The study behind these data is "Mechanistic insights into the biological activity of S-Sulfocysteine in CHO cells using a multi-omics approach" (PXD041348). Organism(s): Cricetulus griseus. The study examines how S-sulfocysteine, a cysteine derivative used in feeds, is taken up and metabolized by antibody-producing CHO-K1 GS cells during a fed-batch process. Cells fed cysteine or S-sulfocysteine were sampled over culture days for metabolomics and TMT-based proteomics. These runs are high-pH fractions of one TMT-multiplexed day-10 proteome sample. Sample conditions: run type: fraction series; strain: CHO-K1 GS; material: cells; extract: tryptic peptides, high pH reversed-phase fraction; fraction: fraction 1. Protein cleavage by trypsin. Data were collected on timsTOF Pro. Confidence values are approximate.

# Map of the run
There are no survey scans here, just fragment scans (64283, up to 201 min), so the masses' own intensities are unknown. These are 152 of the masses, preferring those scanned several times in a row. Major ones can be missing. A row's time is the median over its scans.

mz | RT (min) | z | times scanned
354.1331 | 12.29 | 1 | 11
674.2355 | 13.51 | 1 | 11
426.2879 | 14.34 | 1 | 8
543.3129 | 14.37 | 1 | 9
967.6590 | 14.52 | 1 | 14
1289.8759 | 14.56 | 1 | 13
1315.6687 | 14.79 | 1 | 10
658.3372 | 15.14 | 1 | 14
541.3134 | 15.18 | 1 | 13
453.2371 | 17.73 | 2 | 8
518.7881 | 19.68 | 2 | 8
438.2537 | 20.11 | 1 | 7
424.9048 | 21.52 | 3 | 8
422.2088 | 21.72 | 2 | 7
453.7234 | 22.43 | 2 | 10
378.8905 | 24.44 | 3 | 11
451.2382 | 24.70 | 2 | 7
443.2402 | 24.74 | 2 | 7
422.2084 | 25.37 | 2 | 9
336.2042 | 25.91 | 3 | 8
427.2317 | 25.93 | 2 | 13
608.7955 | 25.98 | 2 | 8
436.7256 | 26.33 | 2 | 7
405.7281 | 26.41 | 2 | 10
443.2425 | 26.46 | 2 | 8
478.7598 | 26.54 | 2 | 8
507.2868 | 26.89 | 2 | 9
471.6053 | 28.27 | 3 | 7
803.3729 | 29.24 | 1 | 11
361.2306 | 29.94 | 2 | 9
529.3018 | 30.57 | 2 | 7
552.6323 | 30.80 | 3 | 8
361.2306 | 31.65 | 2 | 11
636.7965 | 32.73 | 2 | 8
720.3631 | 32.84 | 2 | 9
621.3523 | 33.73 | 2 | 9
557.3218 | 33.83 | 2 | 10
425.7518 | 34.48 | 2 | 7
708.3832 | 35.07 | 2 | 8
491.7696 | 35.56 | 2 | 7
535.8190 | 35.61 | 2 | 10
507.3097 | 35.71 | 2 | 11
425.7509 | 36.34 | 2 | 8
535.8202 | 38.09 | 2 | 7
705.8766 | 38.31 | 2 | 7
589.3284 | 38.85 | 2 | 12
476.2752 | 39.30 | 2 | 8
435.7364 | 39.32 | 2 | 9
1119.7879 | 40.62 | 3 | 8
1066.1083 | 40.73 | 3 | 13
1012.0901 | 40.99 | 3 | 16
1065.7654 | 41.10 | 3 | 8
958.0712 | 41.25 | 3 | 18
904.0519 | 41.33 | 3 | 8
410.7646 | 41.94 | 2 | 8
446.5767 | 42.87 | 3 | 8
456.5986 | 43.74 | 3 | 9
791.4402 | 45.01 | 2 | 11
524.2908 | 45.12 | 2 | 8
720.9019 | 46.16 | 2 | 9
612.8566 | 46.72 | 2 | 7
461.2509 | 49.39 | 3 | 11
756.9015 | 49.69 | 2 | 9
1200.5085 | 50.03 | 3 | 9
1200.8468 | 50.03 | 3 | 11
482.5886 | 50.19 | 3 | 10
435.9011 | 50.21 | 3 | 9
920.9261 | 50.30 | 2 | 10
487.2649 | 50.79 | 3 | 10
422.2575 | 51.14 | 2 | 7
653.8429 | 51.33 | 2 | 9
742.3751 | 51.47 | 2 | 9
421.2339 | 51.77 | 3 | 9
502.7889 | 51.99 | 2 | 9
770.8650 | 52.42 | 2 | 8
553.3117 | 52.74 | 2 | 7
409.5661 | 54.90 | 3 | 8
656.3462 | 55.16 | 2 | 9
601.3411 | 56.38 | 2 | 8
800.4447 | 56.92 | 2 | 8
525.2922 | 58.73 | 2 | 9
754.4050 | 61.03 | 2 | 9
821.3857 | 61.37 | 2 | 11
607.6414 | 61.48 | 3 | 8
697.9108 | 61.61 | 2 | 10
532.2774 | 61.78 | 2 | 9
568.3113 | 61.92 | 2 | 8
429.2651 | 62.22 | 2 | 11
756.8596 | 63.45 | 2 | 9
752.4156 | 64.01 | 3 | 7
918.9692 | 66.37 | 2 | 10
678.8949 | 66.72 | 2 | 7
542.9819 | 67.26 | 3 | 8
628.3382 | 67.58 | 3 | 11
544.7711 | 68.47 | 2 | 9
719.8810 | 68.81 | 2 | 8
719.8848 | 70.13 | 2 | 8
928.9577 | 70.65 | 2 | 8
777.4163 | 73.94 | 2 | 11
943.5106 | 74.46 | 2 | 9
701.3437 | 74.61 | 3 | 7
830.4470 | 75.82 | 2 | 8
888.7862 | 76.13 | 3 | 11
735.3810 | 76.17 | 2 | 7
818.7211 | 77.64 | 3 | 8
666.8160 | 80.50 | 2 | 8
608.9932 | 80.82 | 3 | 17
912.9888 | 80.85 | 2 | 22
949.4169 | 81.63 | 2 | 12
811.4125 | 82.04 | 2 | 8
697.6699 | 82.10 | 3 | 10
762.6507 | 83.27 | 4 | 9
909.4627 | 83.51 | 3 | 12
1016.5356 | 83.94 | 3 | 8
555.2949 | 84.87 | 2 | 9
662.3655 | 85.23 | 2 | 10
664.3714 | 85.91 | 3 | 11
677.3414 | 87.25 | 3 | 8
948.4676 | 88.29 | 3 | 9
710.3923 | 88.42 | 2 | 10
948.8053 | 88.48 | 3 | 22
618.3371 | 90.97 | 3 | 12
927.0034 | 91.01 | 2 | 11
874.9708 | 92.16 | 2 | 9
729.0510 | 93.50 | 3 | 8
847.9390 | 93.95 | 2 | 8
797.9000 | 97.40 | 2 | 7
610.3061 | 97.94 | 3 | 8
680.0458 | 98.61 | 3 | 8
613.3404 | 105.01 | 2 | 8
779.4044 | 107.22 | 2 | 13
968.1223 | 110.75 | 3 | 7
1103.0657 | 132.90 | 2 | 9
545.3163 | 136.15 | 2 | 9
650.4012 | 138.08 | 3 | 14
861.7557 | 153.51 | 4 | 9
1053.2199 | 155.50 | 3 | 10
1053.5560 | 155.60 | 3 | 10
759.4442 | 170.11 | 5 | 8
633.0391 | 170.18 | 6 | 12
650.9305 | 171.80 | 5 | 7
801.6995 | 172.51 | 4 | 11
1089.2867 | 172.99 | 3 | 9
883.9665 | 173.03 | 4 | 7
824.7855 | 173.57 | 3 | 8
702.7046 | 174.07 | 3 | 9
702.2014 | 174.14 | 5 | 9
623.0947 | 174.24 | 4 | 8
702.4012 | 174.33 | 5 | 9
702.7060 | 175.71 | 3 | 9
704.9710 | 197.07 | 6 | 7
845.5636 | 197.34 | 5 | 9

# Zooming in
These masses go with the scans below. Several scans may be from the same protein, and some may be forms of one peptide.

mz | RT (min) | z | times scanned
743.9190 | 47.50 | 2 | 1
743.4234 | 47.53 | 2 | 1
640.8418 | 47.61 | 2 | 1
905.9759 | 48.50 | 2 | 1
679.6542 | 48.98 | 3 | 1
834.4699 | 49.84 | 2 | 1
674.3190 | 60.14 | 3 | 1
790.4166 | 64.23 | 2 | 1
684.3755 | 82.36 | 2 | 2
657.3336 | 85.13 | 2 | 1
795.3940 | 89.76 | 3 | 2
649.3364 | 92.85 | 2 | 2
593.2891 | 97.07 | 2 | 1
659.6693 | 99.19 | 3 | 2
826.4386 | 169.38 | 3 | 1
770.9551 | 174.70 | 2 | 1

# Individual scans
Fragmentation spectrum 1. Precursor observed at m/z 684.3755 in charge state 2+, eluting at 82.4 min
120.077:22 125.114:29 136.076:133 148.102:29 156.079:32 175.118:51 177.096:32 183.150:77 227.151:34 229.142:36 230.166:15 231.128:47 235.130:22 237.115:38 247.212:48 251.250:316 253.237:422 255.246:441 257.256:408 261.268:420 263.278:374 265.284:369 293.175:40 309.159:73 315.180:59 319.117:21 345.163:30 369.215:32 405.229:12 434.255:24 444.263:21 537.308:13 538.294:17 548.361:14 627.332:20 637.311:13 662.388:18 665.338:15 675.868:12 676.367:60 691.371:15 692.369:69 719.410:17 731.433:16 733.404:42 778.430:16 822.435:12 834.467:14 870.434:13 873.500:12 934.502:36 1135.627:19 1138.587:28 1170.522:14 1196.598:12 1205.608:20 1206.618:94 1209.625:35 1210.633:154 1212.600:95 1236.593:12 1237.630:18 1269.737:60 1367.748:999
Ion assignments: {"y1": 175.118, "y4": 538.294, "y6": 692.369, "y8": 934.502, "b1": 434.255, "b4": 733.404, "prec-NH3^2": 675.868, "prec": 1367.748, "Imm-Y": 136.076}
Call: (tmtpro)-ELEGPIYSR
Est. probability: 90%
From: SLIT-ROBO Rho GTPase-activating protein 2 (Srgap2, A0A9J7G1F6)

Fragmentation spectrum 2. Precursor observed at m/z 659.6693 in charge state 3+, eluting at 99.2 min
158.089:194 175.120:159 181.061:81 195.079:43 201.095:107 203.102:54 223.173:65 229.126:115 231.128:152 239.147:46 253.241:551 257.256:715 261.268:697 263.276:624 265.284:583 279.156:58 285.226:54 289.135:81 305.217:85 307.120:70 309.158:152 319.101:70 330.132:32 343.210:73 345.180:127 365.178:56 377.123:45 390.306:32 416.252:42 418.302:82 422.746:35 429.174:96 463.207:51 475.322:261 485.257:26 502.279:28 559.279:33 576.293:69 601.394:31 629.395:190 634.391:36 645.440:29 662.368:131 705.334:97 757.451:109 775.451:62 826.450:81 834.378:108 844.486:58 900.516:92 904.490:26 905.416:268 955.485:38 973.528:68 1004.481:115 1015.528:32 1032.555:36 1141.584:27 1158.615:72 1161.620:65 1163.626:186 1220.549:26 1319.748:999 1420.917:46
Ion assignments: {"y1": 175.120, "y3": 463.207, "y4": 576.293, "y5": 705.334, "y6": 834.378, "y7": 905.416, "y8": 1004.481, "y10": 1220.549, "b1": 418.302, "b2": 475.322, "b4": 629.395, "b5": 757.451, "b6": 844.486, "b7": 973.528, "a1": 390.306, "cleaved tag": 305.217}
Call: (tmtpro)-LGPGQSEVAEELC(cam)QR
Est. probability: 99%
From: Myomegalin isoform X1 (LOC100772072, A0A9J7H8F9)

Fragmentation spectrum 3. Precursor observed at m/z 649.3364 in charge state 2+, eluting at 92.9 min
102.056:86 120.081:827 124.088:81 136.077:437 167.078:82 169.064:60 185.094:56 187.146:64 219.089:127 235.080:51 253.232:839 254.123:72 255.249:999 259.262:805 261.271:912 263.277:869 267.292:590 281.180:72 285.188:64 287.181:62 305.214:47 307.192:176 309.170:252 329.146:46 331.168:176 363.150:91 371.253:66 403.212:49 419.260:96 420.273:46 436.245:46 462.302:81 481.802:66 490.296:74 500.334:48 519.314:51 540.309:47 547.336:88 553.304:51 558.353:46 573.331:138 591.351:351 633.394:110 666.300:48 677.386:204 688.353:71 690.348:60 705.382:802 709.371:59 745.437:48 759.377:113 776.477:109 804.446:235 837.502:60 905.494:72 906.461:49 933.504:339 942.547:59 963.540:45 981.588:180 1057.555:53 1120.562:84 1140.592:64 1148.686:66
Ion assignments: {"b1": 419.260, "b2": 490.296, "b3": 591.351, "b4": 705.382, "b5": 804.446, "b6": 933.504, "b3-H2O": 573.331, "b4-NH3": 688.353, "a2": 462.302, "internal-EQA": 329.146, "Imm-E": 102.056, "Imm-F": 120.081, "cleaved tag": 305.214}
Call: (tmtpro)-NATNVEQAF
Est. probability: 98%
From: a variant or close relative of small monomeric GTPase (Rab1a, A0A3L7IMK5)

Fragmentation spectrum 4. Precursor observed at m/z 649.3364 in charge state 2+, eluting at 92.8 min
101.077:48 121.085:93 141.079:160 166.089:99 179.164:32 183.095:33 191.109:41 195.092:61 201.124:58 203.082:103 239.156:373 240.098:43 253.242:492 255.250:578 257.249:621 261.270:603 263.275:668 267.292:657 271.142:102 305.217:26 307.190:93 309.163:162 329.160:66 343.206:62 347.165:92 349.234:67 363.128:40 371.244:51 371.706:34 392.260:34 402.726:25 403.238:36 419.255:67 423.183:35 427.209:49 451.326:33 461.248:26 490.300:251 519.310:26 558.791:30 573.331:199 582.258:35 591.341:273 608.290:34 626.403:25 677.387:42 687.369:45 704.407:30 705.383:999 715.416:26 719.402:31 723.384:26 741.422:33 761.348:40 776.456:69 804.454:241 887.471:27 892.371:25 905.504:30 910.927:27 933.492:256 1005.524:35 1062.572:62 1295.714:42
Same precursor as scan 3 and at about the same time. The peaks in common include that scan's b1, b2, b3, b4, b5 and b6.
Ion assignments: {"y1": 166.089, "b1": 419.255, "b2": 490.300, "b3": 591.341, "b4": 705.383, "b5": 804.454, "b6": 933.492, "b3-H2O": 573.331, "b4-H2O": 687.369, "a4": 677.387, "a5": 776.456, "a6": 905.504}
Call: (tmtpro)-NATNVEQAF
Est. probability: 99%
From: a variant or close relative of small monomeric GTPase (Rab1a, A0A3L7IMK5)

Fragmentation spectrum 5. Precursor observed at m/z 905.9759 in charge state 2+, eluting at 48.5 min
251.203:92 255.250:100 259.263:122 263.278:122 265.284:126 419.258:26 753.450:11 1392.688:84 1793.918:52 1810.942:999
Ion assignments: {"y5": 753.450, "y11": 1392.688, "b1": 419.258, "prec": 1810.942}
Call: (tmtpro)-NPPENSDSGTGK(tmtpro)
Est. probability: 60%
From: Eukaryotic translation initiation factor 5 (Eif5, A0A3L7HLB9), if the peptide is right

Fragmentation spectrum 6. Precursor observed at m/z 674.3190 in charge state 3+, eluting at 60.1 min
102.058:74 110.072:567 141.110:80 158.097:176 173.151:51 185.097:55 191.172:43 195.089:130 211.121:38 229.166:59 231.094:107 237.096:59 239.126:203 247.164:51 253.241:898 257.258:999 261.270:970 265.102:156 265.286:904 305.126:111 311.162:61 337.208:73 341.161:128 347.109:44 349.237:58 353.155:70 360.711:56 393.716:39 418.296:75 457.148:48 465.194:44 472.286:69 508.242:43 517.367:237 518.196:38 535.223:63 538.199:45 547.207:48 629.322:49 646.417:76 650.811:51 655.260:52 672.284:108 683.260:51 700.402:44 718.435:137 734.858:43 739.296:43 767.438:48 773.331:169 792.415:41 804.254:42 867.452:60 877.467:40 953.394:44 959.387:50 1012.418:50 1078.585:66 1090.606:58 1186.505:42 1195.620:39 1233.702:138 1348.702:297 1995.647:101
Ion assignments: {"y4": 535.223, "y5": 672.284, "y6": 773.331, "b1": 418.296, "b2": 517.367, "b3": 646.417, "b5": 877.467, "y4-NH3": 518.196, "y5-NH3": 655.260, "y8-H2O": 1012.418, "b10-H2O^2": 734.858, "Imm-H": 110.072}
Call: (tmtpro)-LVEAC(cam)NEQTHNMDR
Est. probability: 99%
From: Myotubularin-related protein 9 (I79_003675, G3H0L3)

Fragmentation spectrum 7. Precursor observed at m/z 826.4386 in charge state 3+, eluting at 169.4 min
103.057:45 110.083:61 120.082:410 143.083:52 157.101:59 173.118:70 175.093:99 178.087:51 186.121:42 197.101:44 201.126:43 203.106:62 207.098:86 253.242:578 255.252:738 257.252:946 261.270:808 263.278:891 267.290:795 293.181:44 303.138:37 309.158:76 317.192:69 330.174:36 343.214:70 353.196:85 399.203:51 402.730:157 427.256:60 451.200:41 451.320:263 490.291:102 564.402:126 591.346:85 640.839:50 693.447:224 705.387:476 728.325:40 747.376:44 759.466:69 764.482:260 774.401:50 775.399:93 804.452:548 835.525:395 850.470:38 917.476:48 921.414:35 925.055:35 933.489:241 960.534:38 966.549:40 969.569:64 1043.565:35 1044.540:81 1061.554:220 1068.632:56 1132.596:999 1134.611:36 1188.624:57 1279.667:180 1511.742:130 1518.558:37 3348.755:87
Compared with scan 3, this peptide measures about 1179.64 Da heavier. Shared peaks include scan 3's b2, b3, b4, b5 and b6.
Ion assignments: {"y1": 451.320, "y2": 564.402, "y3": 693.447, "y4": 764.482, "y5": 835.525, "y6": 966.549, "b2": 490.291, "b3": 591.346, "b4": 705.387, "b5": 804.452, "b6": 933.489, "b7": 1061.554, "b8": 1132.596, "b9": 1279.667, "b11": 1511.742, "b7-H2O": 1043.565, "b7-NH3": 1044.540, "internal-AA": 143.083, "internal-AFMT": 451.200, "Imm-F": 120.082}
Call: (tmtpro)-NATNVEQAFMTMAAEIK(tmtpro)
Est. probability: 99%
From: a variant or close relative of small monomeric GTPase (Rab1a, A0A3L7IMK5)

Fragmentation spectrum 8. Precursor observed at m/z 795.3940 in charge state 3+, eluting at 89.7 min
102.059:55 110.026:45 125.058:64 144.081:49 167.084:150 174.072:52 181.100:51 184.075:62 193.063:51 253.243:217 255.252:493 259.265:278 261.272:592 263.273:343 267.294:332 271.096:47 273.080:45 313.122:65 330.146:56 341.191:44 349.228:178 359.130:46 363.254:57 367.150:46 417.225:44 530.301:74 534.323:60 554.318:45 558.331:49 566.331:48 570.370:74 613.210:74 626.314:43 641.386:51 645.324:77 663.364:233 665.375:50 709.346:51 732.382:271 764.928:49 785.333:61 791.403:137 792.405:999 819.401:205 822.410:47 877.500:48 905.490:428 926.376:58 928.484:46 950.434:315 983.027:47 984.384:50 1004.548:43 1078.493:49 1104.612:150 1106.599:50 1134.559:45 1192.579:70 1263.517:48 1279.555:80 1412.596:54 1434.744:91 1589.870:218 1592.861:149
Ion assignments: {"y3": 417.225, "y4": 530.301, "y5": 645.324, "y7": 819.401, "y8": 950.434, "y9": 1078.493, "y11": 1279.555, "b2": 534.323, "b3": 663.364, "b4": 792.405, "b5": 905.490, "b6": 1004.548, "b10": 1434.744, "a5": 877.500, "prec^2": 1192.579}
Call: (tmtpro)-TQEELVTSNQMSSDLNQR
Est. probability: 99%
From: Golgin subfamily A member 1 (Golga1, G3HZI4)

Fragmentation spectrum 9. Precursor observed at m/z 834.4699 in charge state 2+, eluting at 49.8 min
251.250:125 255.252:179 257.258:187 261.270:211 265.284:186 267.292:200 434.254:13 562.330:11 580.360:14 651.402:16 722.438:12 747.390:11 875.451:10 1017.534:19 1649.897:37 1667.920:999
Ion assignments: {"y2": 580.360, "y3": 651.402, "y4": 722.438, "b1": 434.254, "b4": 747.390, "b5": 875.451, "b7": 1017.534, "prec": 1667.920}
Call: (tmtpro)-EQANQAAAEK(tmtpro)
Est. probability: 90%
From: Myomegalin isoform X1 (LOC100772072, A0A9J7H8F9)

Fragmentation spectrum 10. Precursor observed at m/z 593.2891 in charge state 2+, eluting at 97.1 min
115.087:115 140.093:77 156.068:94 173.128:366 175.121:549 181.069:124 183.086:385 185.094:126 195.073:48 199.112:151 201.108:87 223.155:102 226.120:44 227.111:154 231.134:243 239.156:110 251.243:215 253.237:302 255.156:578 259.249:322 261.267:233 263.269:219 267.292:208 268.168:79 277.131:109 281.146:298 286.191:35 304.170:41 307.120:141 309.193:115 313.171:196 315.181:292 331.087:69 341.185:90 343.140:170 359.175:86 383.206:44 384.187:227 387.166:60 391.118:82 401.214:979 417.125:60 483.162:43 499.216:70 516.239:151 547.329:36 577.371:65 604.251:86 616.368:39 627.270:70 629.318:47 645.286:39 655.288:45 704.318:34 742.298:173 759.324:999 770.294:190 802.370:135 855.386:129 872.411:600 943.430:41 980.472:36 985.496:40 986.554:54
Ion assignments: {"y1": 175.121, "y3": 401.214, "y4": 516.239, "y5": 645.286, "y6": 759.324, "y7": 872.411, "y8": 985.496, "y3-H2O": 383.206, "y3-NH3": 384.187, "y4-NH3": 499.216, "y5-H2O": 627.270, "y6-NH3": 742.298, "y7-NH3": 855.386}
Call: (ac)-ASLLNEDPER
Est. probability: 98%
From: ADP-ribose glycohydrolase OARD1 (Oard1, G3I9V6)

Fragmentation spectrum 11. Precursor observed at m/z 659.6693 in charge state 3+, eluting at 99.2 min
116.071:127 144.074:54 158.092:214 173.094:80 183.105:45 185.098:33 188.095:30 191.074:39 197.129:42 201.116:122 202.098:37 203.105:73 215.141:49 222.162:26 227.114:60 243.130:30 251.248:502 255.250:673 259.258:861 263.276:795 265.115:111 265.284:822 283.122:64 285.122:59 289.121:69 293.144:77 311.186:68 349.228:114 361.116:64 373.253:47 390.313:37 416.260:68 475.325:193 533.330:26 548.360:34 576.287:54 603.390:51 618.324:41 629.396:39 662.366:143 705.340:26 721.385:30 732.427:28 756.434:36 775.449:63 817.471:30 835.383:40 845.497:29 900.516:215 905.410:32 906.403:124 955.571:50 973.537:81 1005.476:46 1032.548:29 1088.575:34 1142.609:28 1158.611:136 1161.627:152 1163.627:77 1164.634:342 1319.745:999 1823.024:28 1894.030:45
Same precursor as scan 2 and at about the same time. The peaks in common include scan 2's b2, b4, b7, y4, y5 and y7.
Ion assignments: {"y4": 576.287, "y5": 705.340, "y7": 905.410, "b2": 475.325, "b4": 629.396, "b7": 973.537, "y1-NH3": 158.092, "a1": 390.313}
Call: (tmtpro)-LGPGQSEVAEELC(cam)QR
Est. probability: 90%
From: Myomegalin isoform X1 (LOC100772072, A0A9J7H8F9)

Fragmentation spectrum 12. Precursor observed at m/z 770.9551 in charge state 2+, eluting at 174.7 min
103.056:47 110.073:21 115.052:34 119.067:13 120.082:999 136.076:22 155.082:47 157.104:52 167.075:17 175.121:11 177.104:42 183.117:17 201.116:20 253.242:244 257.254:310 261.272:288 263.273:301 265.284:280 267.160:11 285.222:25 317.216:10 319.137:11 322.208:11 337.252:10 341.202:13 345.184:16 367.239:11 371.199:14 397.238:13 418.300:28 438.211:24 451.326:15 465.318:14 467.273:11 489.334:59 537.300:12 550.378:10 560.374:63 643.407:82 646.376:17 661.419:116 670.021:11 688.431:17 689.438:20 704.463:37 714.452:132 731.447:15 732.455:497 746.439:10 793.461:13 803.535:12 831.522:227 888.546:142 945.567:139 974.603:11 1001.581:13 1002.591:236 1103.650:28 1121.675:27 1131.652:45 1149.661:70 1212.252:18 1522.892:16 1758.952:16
Ion assignments: {"b1": 418.300, "b2": 489.334, "b3": 560.374, "b4": 661.419, "b5": 732.455, "b6": 831.522, "b7": 888.546, "b8": 945.567, "b9": 1002.591, "b10": 1149.661, "b4-H2O": 643.407, "b5-H2O": 714.452, "b10-H2O": 1131.652, "a5": 704.463, "a6": 803.535, "internal-GGGF": 319.137, "Imm-F": 120.082}
Call: (tmtpro)-LAATAVGGGFFLL
Est. probability: 99%
From: FUN14 domain-containing protein 2 (Fundc2, A0A061HYK1)

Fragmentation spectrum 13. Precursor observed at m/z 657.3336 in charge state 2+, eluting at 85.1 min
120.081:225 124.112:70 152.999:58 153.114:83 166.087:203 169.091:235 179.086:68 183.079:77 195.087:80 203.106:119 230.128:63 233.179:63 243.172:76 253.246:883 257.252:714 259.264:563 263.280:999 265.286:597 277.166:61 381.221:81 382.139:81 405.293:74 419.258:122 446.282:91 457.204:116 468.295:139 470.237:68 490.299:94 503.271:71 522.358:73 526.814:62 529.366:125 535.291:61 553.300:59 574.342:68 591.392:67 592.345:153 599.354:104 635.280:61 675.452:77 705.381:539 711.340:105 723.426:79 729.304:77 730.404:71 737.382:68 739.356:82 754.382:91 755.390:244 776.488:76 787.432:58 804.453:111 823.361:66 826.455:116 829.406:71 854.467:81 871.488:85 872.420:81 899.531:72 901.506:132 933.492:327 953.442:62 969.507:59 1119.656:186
Ion assignments: {"y1": 166.087, "b1": 419.258, "b2": 490.299, "b4": 705.381, "b5": 804.453, "b6": 933.492, "b5-NH3": 787.432, "Imm-F": 120.081}
Call: (tmtpro)-NATNVEQSF
Est. probability: 99%
From: small monomeric GTPase (Rab1a, A0A3L7IMK5)

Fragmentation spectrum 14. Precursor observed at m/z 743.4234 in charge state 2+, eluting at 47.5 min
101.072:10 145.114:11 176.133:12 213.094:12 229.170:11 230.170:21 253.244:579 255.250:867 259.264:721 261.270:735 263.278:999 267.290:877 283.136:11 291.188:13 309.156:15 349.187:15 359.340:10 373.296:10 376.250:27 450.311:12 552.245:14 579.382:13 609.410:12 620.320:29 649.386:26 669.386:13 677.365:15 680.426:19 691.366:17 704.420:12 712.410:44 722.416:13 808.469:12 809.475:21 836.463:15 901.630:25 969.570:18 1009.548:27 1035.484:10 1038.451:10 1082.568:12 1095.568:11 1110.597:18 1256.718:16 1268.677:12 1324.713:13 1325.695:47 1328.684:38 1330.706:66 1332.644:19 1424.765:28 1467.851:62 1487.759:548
Ion assignments: {"y4": 809.475, "y6": 1009.548, "y7": 1110.597, "b1": 376.250, "Imm-Q": 101.072}
Call: (tmtpro)-ATAETQEK(tmtpro)
Est. probability: 90%
From: Golgin subfamily A member 1 (Golga1, G3HZI4)

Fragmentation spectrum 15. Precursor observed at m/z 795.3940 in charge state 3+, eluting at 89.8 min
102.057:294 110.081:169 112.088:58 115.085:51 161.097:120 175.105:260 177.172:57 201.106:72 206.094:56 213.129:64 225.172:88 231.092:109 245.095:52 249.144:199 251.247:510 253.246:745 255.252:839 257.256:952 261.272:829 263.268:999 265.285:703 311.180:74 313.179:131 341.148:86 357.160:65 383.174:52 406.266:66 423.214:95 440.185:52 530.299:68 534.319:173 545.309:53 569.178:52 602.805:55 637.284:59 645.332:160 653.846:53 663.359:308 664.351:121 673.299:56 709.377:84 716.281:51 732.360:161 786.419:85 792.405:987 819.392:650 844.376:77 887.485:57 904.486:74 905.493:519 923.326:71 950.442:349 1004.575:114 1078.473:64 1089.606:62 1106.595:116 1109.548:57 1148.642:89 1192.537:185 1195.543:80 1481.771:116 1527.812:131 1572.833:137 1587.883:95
Same precursor as scan 8 and at about the same time. The peaks in common include that scan's b3, b4, b5, y4, y5, y7, y8 and y9.
Ion assignments: {"y4": 530.299, "y5": 645.332, "y6": 732.360, "y7": 819.392, "y8": 950.442, "y9": 1078.473, "y10": 1192.537, "b1": 406.266, "b2": 534.319, "b3": 663.359, "b4": 792.405, "b5": 905.493, "b6": 1004.575, "b5-H2O": 887.485, "Imm-R-NH3": 112.088}
Call: (tmtpro)-TQEELVTSNQMSSDLNQR
Est. probability: 99%
From: Golgin subfamily A member 1 (Golga1, G3HZI4)

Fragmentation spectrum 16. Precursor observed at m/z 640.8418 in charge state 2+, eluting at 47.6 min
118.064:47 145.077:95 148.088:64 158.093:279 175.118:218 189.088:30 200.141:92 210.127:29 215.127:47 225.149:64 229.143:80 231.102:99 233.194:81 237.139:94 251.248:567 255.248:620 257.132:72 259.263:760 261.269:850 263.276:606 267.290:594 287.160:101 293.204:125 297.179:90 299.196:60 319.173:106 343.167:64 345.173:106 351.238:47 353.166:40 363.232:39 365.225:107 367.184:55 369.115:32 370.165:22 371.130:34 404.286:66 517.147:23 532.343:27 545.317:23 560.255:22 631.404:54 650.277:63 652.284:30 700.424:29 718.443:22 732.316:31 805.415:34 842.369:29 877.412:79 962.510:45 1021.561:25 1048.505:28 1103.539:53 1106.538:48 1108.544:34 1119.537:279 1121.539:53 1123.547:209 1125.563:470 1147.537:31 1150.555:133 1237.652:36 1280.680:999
Ion assignments: {"y1": 175.118, "y3": 319.173, "y6": 650.277, "y8": 877.412, "b1": 404.286, "b2": 532.343, "b3": 631.404, "b4": 718.443, "b6": 962.510, "y1-NH3": 158.093, "y7-NH3": 732.316, "b4-H2O": 700.424, "prec": 1280.680}
Call: (tmtpro)-VQVSEDSGR
Est. probability: 65%
From: SLIT-ROBO Rho GTPase-activating protein 2 (Srgap2, A0A9J7G1F6), if the peptide is right

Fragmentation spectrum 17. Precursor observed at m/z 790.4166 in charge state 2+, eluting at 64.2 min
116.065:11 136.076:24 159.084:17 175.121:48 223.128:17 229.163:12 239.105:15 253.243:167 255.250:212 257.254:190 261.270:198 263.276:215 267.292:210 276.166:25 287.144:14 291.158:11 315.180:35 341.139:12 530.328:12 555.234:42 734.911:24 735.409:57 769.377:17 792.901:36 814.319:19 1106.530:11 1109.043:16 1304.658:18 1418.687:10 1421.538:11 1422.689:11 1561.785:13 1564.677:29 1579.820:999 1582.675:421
Ion assignments: {"y1": 175.121, "y2": 276.166, "b9": 1304.658, "prec": 1579.820}
Call: (tmtpro)-TVAEQNLEDTR
Est. probability: 60%
From: Golgin subfamily A member 1 (Golga1, G3HZI4), if the peptide is right

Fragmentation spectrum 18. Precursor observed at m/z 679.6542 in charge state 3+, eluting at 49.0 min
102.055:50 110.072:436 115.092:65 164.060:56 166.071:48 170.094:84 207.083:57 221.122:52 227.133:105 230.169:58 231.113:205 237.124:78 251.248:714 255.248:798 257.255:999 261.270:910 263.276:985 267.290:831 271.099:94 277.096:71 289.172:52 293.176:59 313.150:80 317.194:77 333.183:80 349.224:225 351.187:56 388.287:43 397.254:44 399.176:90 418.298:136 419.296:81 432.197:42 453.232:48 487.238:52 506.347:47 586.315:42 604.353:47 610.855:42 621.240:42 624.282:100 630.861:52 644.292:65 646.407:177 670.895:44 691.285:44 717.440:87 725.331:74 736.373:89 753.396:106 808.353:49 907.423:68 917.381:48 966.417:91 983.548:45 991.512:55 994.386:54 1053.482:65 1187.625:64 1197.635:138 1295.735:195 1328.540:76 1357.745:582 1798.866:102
Ion assignments: {"y7": 917.381, "b1": 418.298, "b3": 646.407, "b4": 717.440, "b6": 991.512, "y5-CH4SO": 624.282, "y6-CH4SO": 725.331, "Imm-E": 102.055, "Imm-H": 110.072}
Call: (tmtpro)-LVEAC(cam)NEQTHNM(ox)DR
Est. probability: 90%
From: Myotubularin-related protein 9 (I79_003675, G3H0L3)

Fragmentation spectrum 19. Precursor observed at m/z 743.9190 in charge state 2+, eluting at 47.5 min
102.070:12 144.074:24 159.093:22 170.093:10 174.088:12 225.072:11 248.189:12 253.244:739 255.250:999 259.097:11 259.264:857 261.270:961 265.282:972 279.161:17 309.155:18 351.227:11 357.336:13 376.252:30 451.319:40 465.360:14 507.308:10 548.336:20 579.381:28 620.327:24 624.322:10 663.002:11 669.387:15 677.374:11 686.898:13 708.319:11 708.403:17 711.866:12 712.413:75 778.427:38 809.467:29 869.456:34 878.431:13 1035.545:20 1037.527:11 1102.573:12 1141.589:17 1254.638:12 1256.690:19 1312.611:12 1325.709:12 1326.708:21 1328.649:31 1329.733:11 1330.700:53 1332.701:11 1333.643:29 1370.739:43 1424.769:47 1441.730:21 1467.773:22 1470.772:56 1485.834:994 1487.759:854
Ion assignments: {"y1": 451.319, "y4": 809.467, "b1": 376.252, "b3": 548.336, "b4": 677.374, "b5": 778.427, "prec": 1485.834}
Call: (tmtpro)-ATAETQEK(tmtpro) picked at isotope +1
Est. probability: 45%
From: Golgin subfamily A member 1 (Golga1, G3HZI4), if the peptide is right

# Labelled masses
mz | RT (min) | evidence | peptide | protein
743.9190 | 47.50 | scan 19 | (tmtpro)-ATAETQEK(tmtpro) picked at isotope +1 (only a guess) | Golga1, if the peptide is right
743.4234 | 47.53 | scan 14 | (tmtpro)-ATAETQEK(tmtpro) | Golga1
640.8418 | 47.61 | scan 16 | (tmtpro)-VQVSEDSGR (uncertain) | Srgap2, if the peptide is right
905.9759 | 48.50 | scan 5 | (tmtpro)-NPPENSDSGTGK(tmtpro) (uncertain) | Eif5, if the peptide is right
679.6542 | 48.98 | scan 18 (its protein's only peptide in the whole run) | (tmtpro)-LVEAC(cam)NEQTHNM(ox)DR | Myotubularin-related protein 9 (G3H0L3) (rests on one peptide)
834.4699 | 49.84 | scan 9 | (tmtpro)-EQANQAAAEK(tmtpro) | Myomegalin isoform X1 (A0A9J7H8F9)
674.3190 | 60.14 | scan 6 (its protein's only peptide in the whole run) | (tmtpro)-LVEAC(cam)NEQTHNMDR | Myotubularin-related protein 9 (G3H0L3) (rests on one peptide)
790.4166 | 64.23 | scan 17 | (tmtpro)-TVAEQNLEDTR (uncertain) | Golga1, if the peptide is right
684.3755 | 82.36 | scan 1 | (tmtpro)-ELEGPIYSR | Srgap2
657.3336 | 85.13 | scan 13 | (tmtpro)-NATNVEQSF | Rab1a
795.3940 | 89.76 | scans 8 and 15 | (tmtpro)-TQEELVTSNQMSSDLNQR | Golga1
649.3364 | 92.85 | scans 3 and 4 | (tmtpro)-NATNVEQAF | a variant or close relative of Rab1a
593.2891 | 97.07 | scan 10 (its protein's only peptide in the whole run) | (ac)-ASLLNEDPER | Oard1 (rests on one peptide)
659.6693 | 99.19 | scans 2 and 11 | (tmtpro)-LGPGQSEVAEELC(cam)QR | Myomegalin isoform X1 (A0A9J7H8F9)
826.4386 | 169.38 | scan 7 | (tmtpro)-NATNVEQAFMTMAAEIK(tmtpro) | a variant or close relative of Rab1a
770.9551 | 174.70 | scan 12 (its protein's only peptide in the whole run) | (tmtpro)-LAATAVGGGFFLL | Fundc2 (rests on one peptide)

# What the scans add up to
- Scans 2, 9 and 11: 2 peptides of Myomegalin isoform X1 (LOC100772072, A0A9J7H8F9). These scans cover residues 767-781 and 818-827 of its 2443 residues.
- Scans 3, 4, 7 and 13: 3 peptides of small monomeric GTPase (Rab1a, A0A3L7IMK5) or of its close relatives.
- Scans 8, 14 and 15: 2 peptides of Golgin subfamily A member 1 (Golga1, G3HZI4). These scans cover residues 212-229 and 282-289 of its 758 residues. Scans 17 and 19 may belong here too.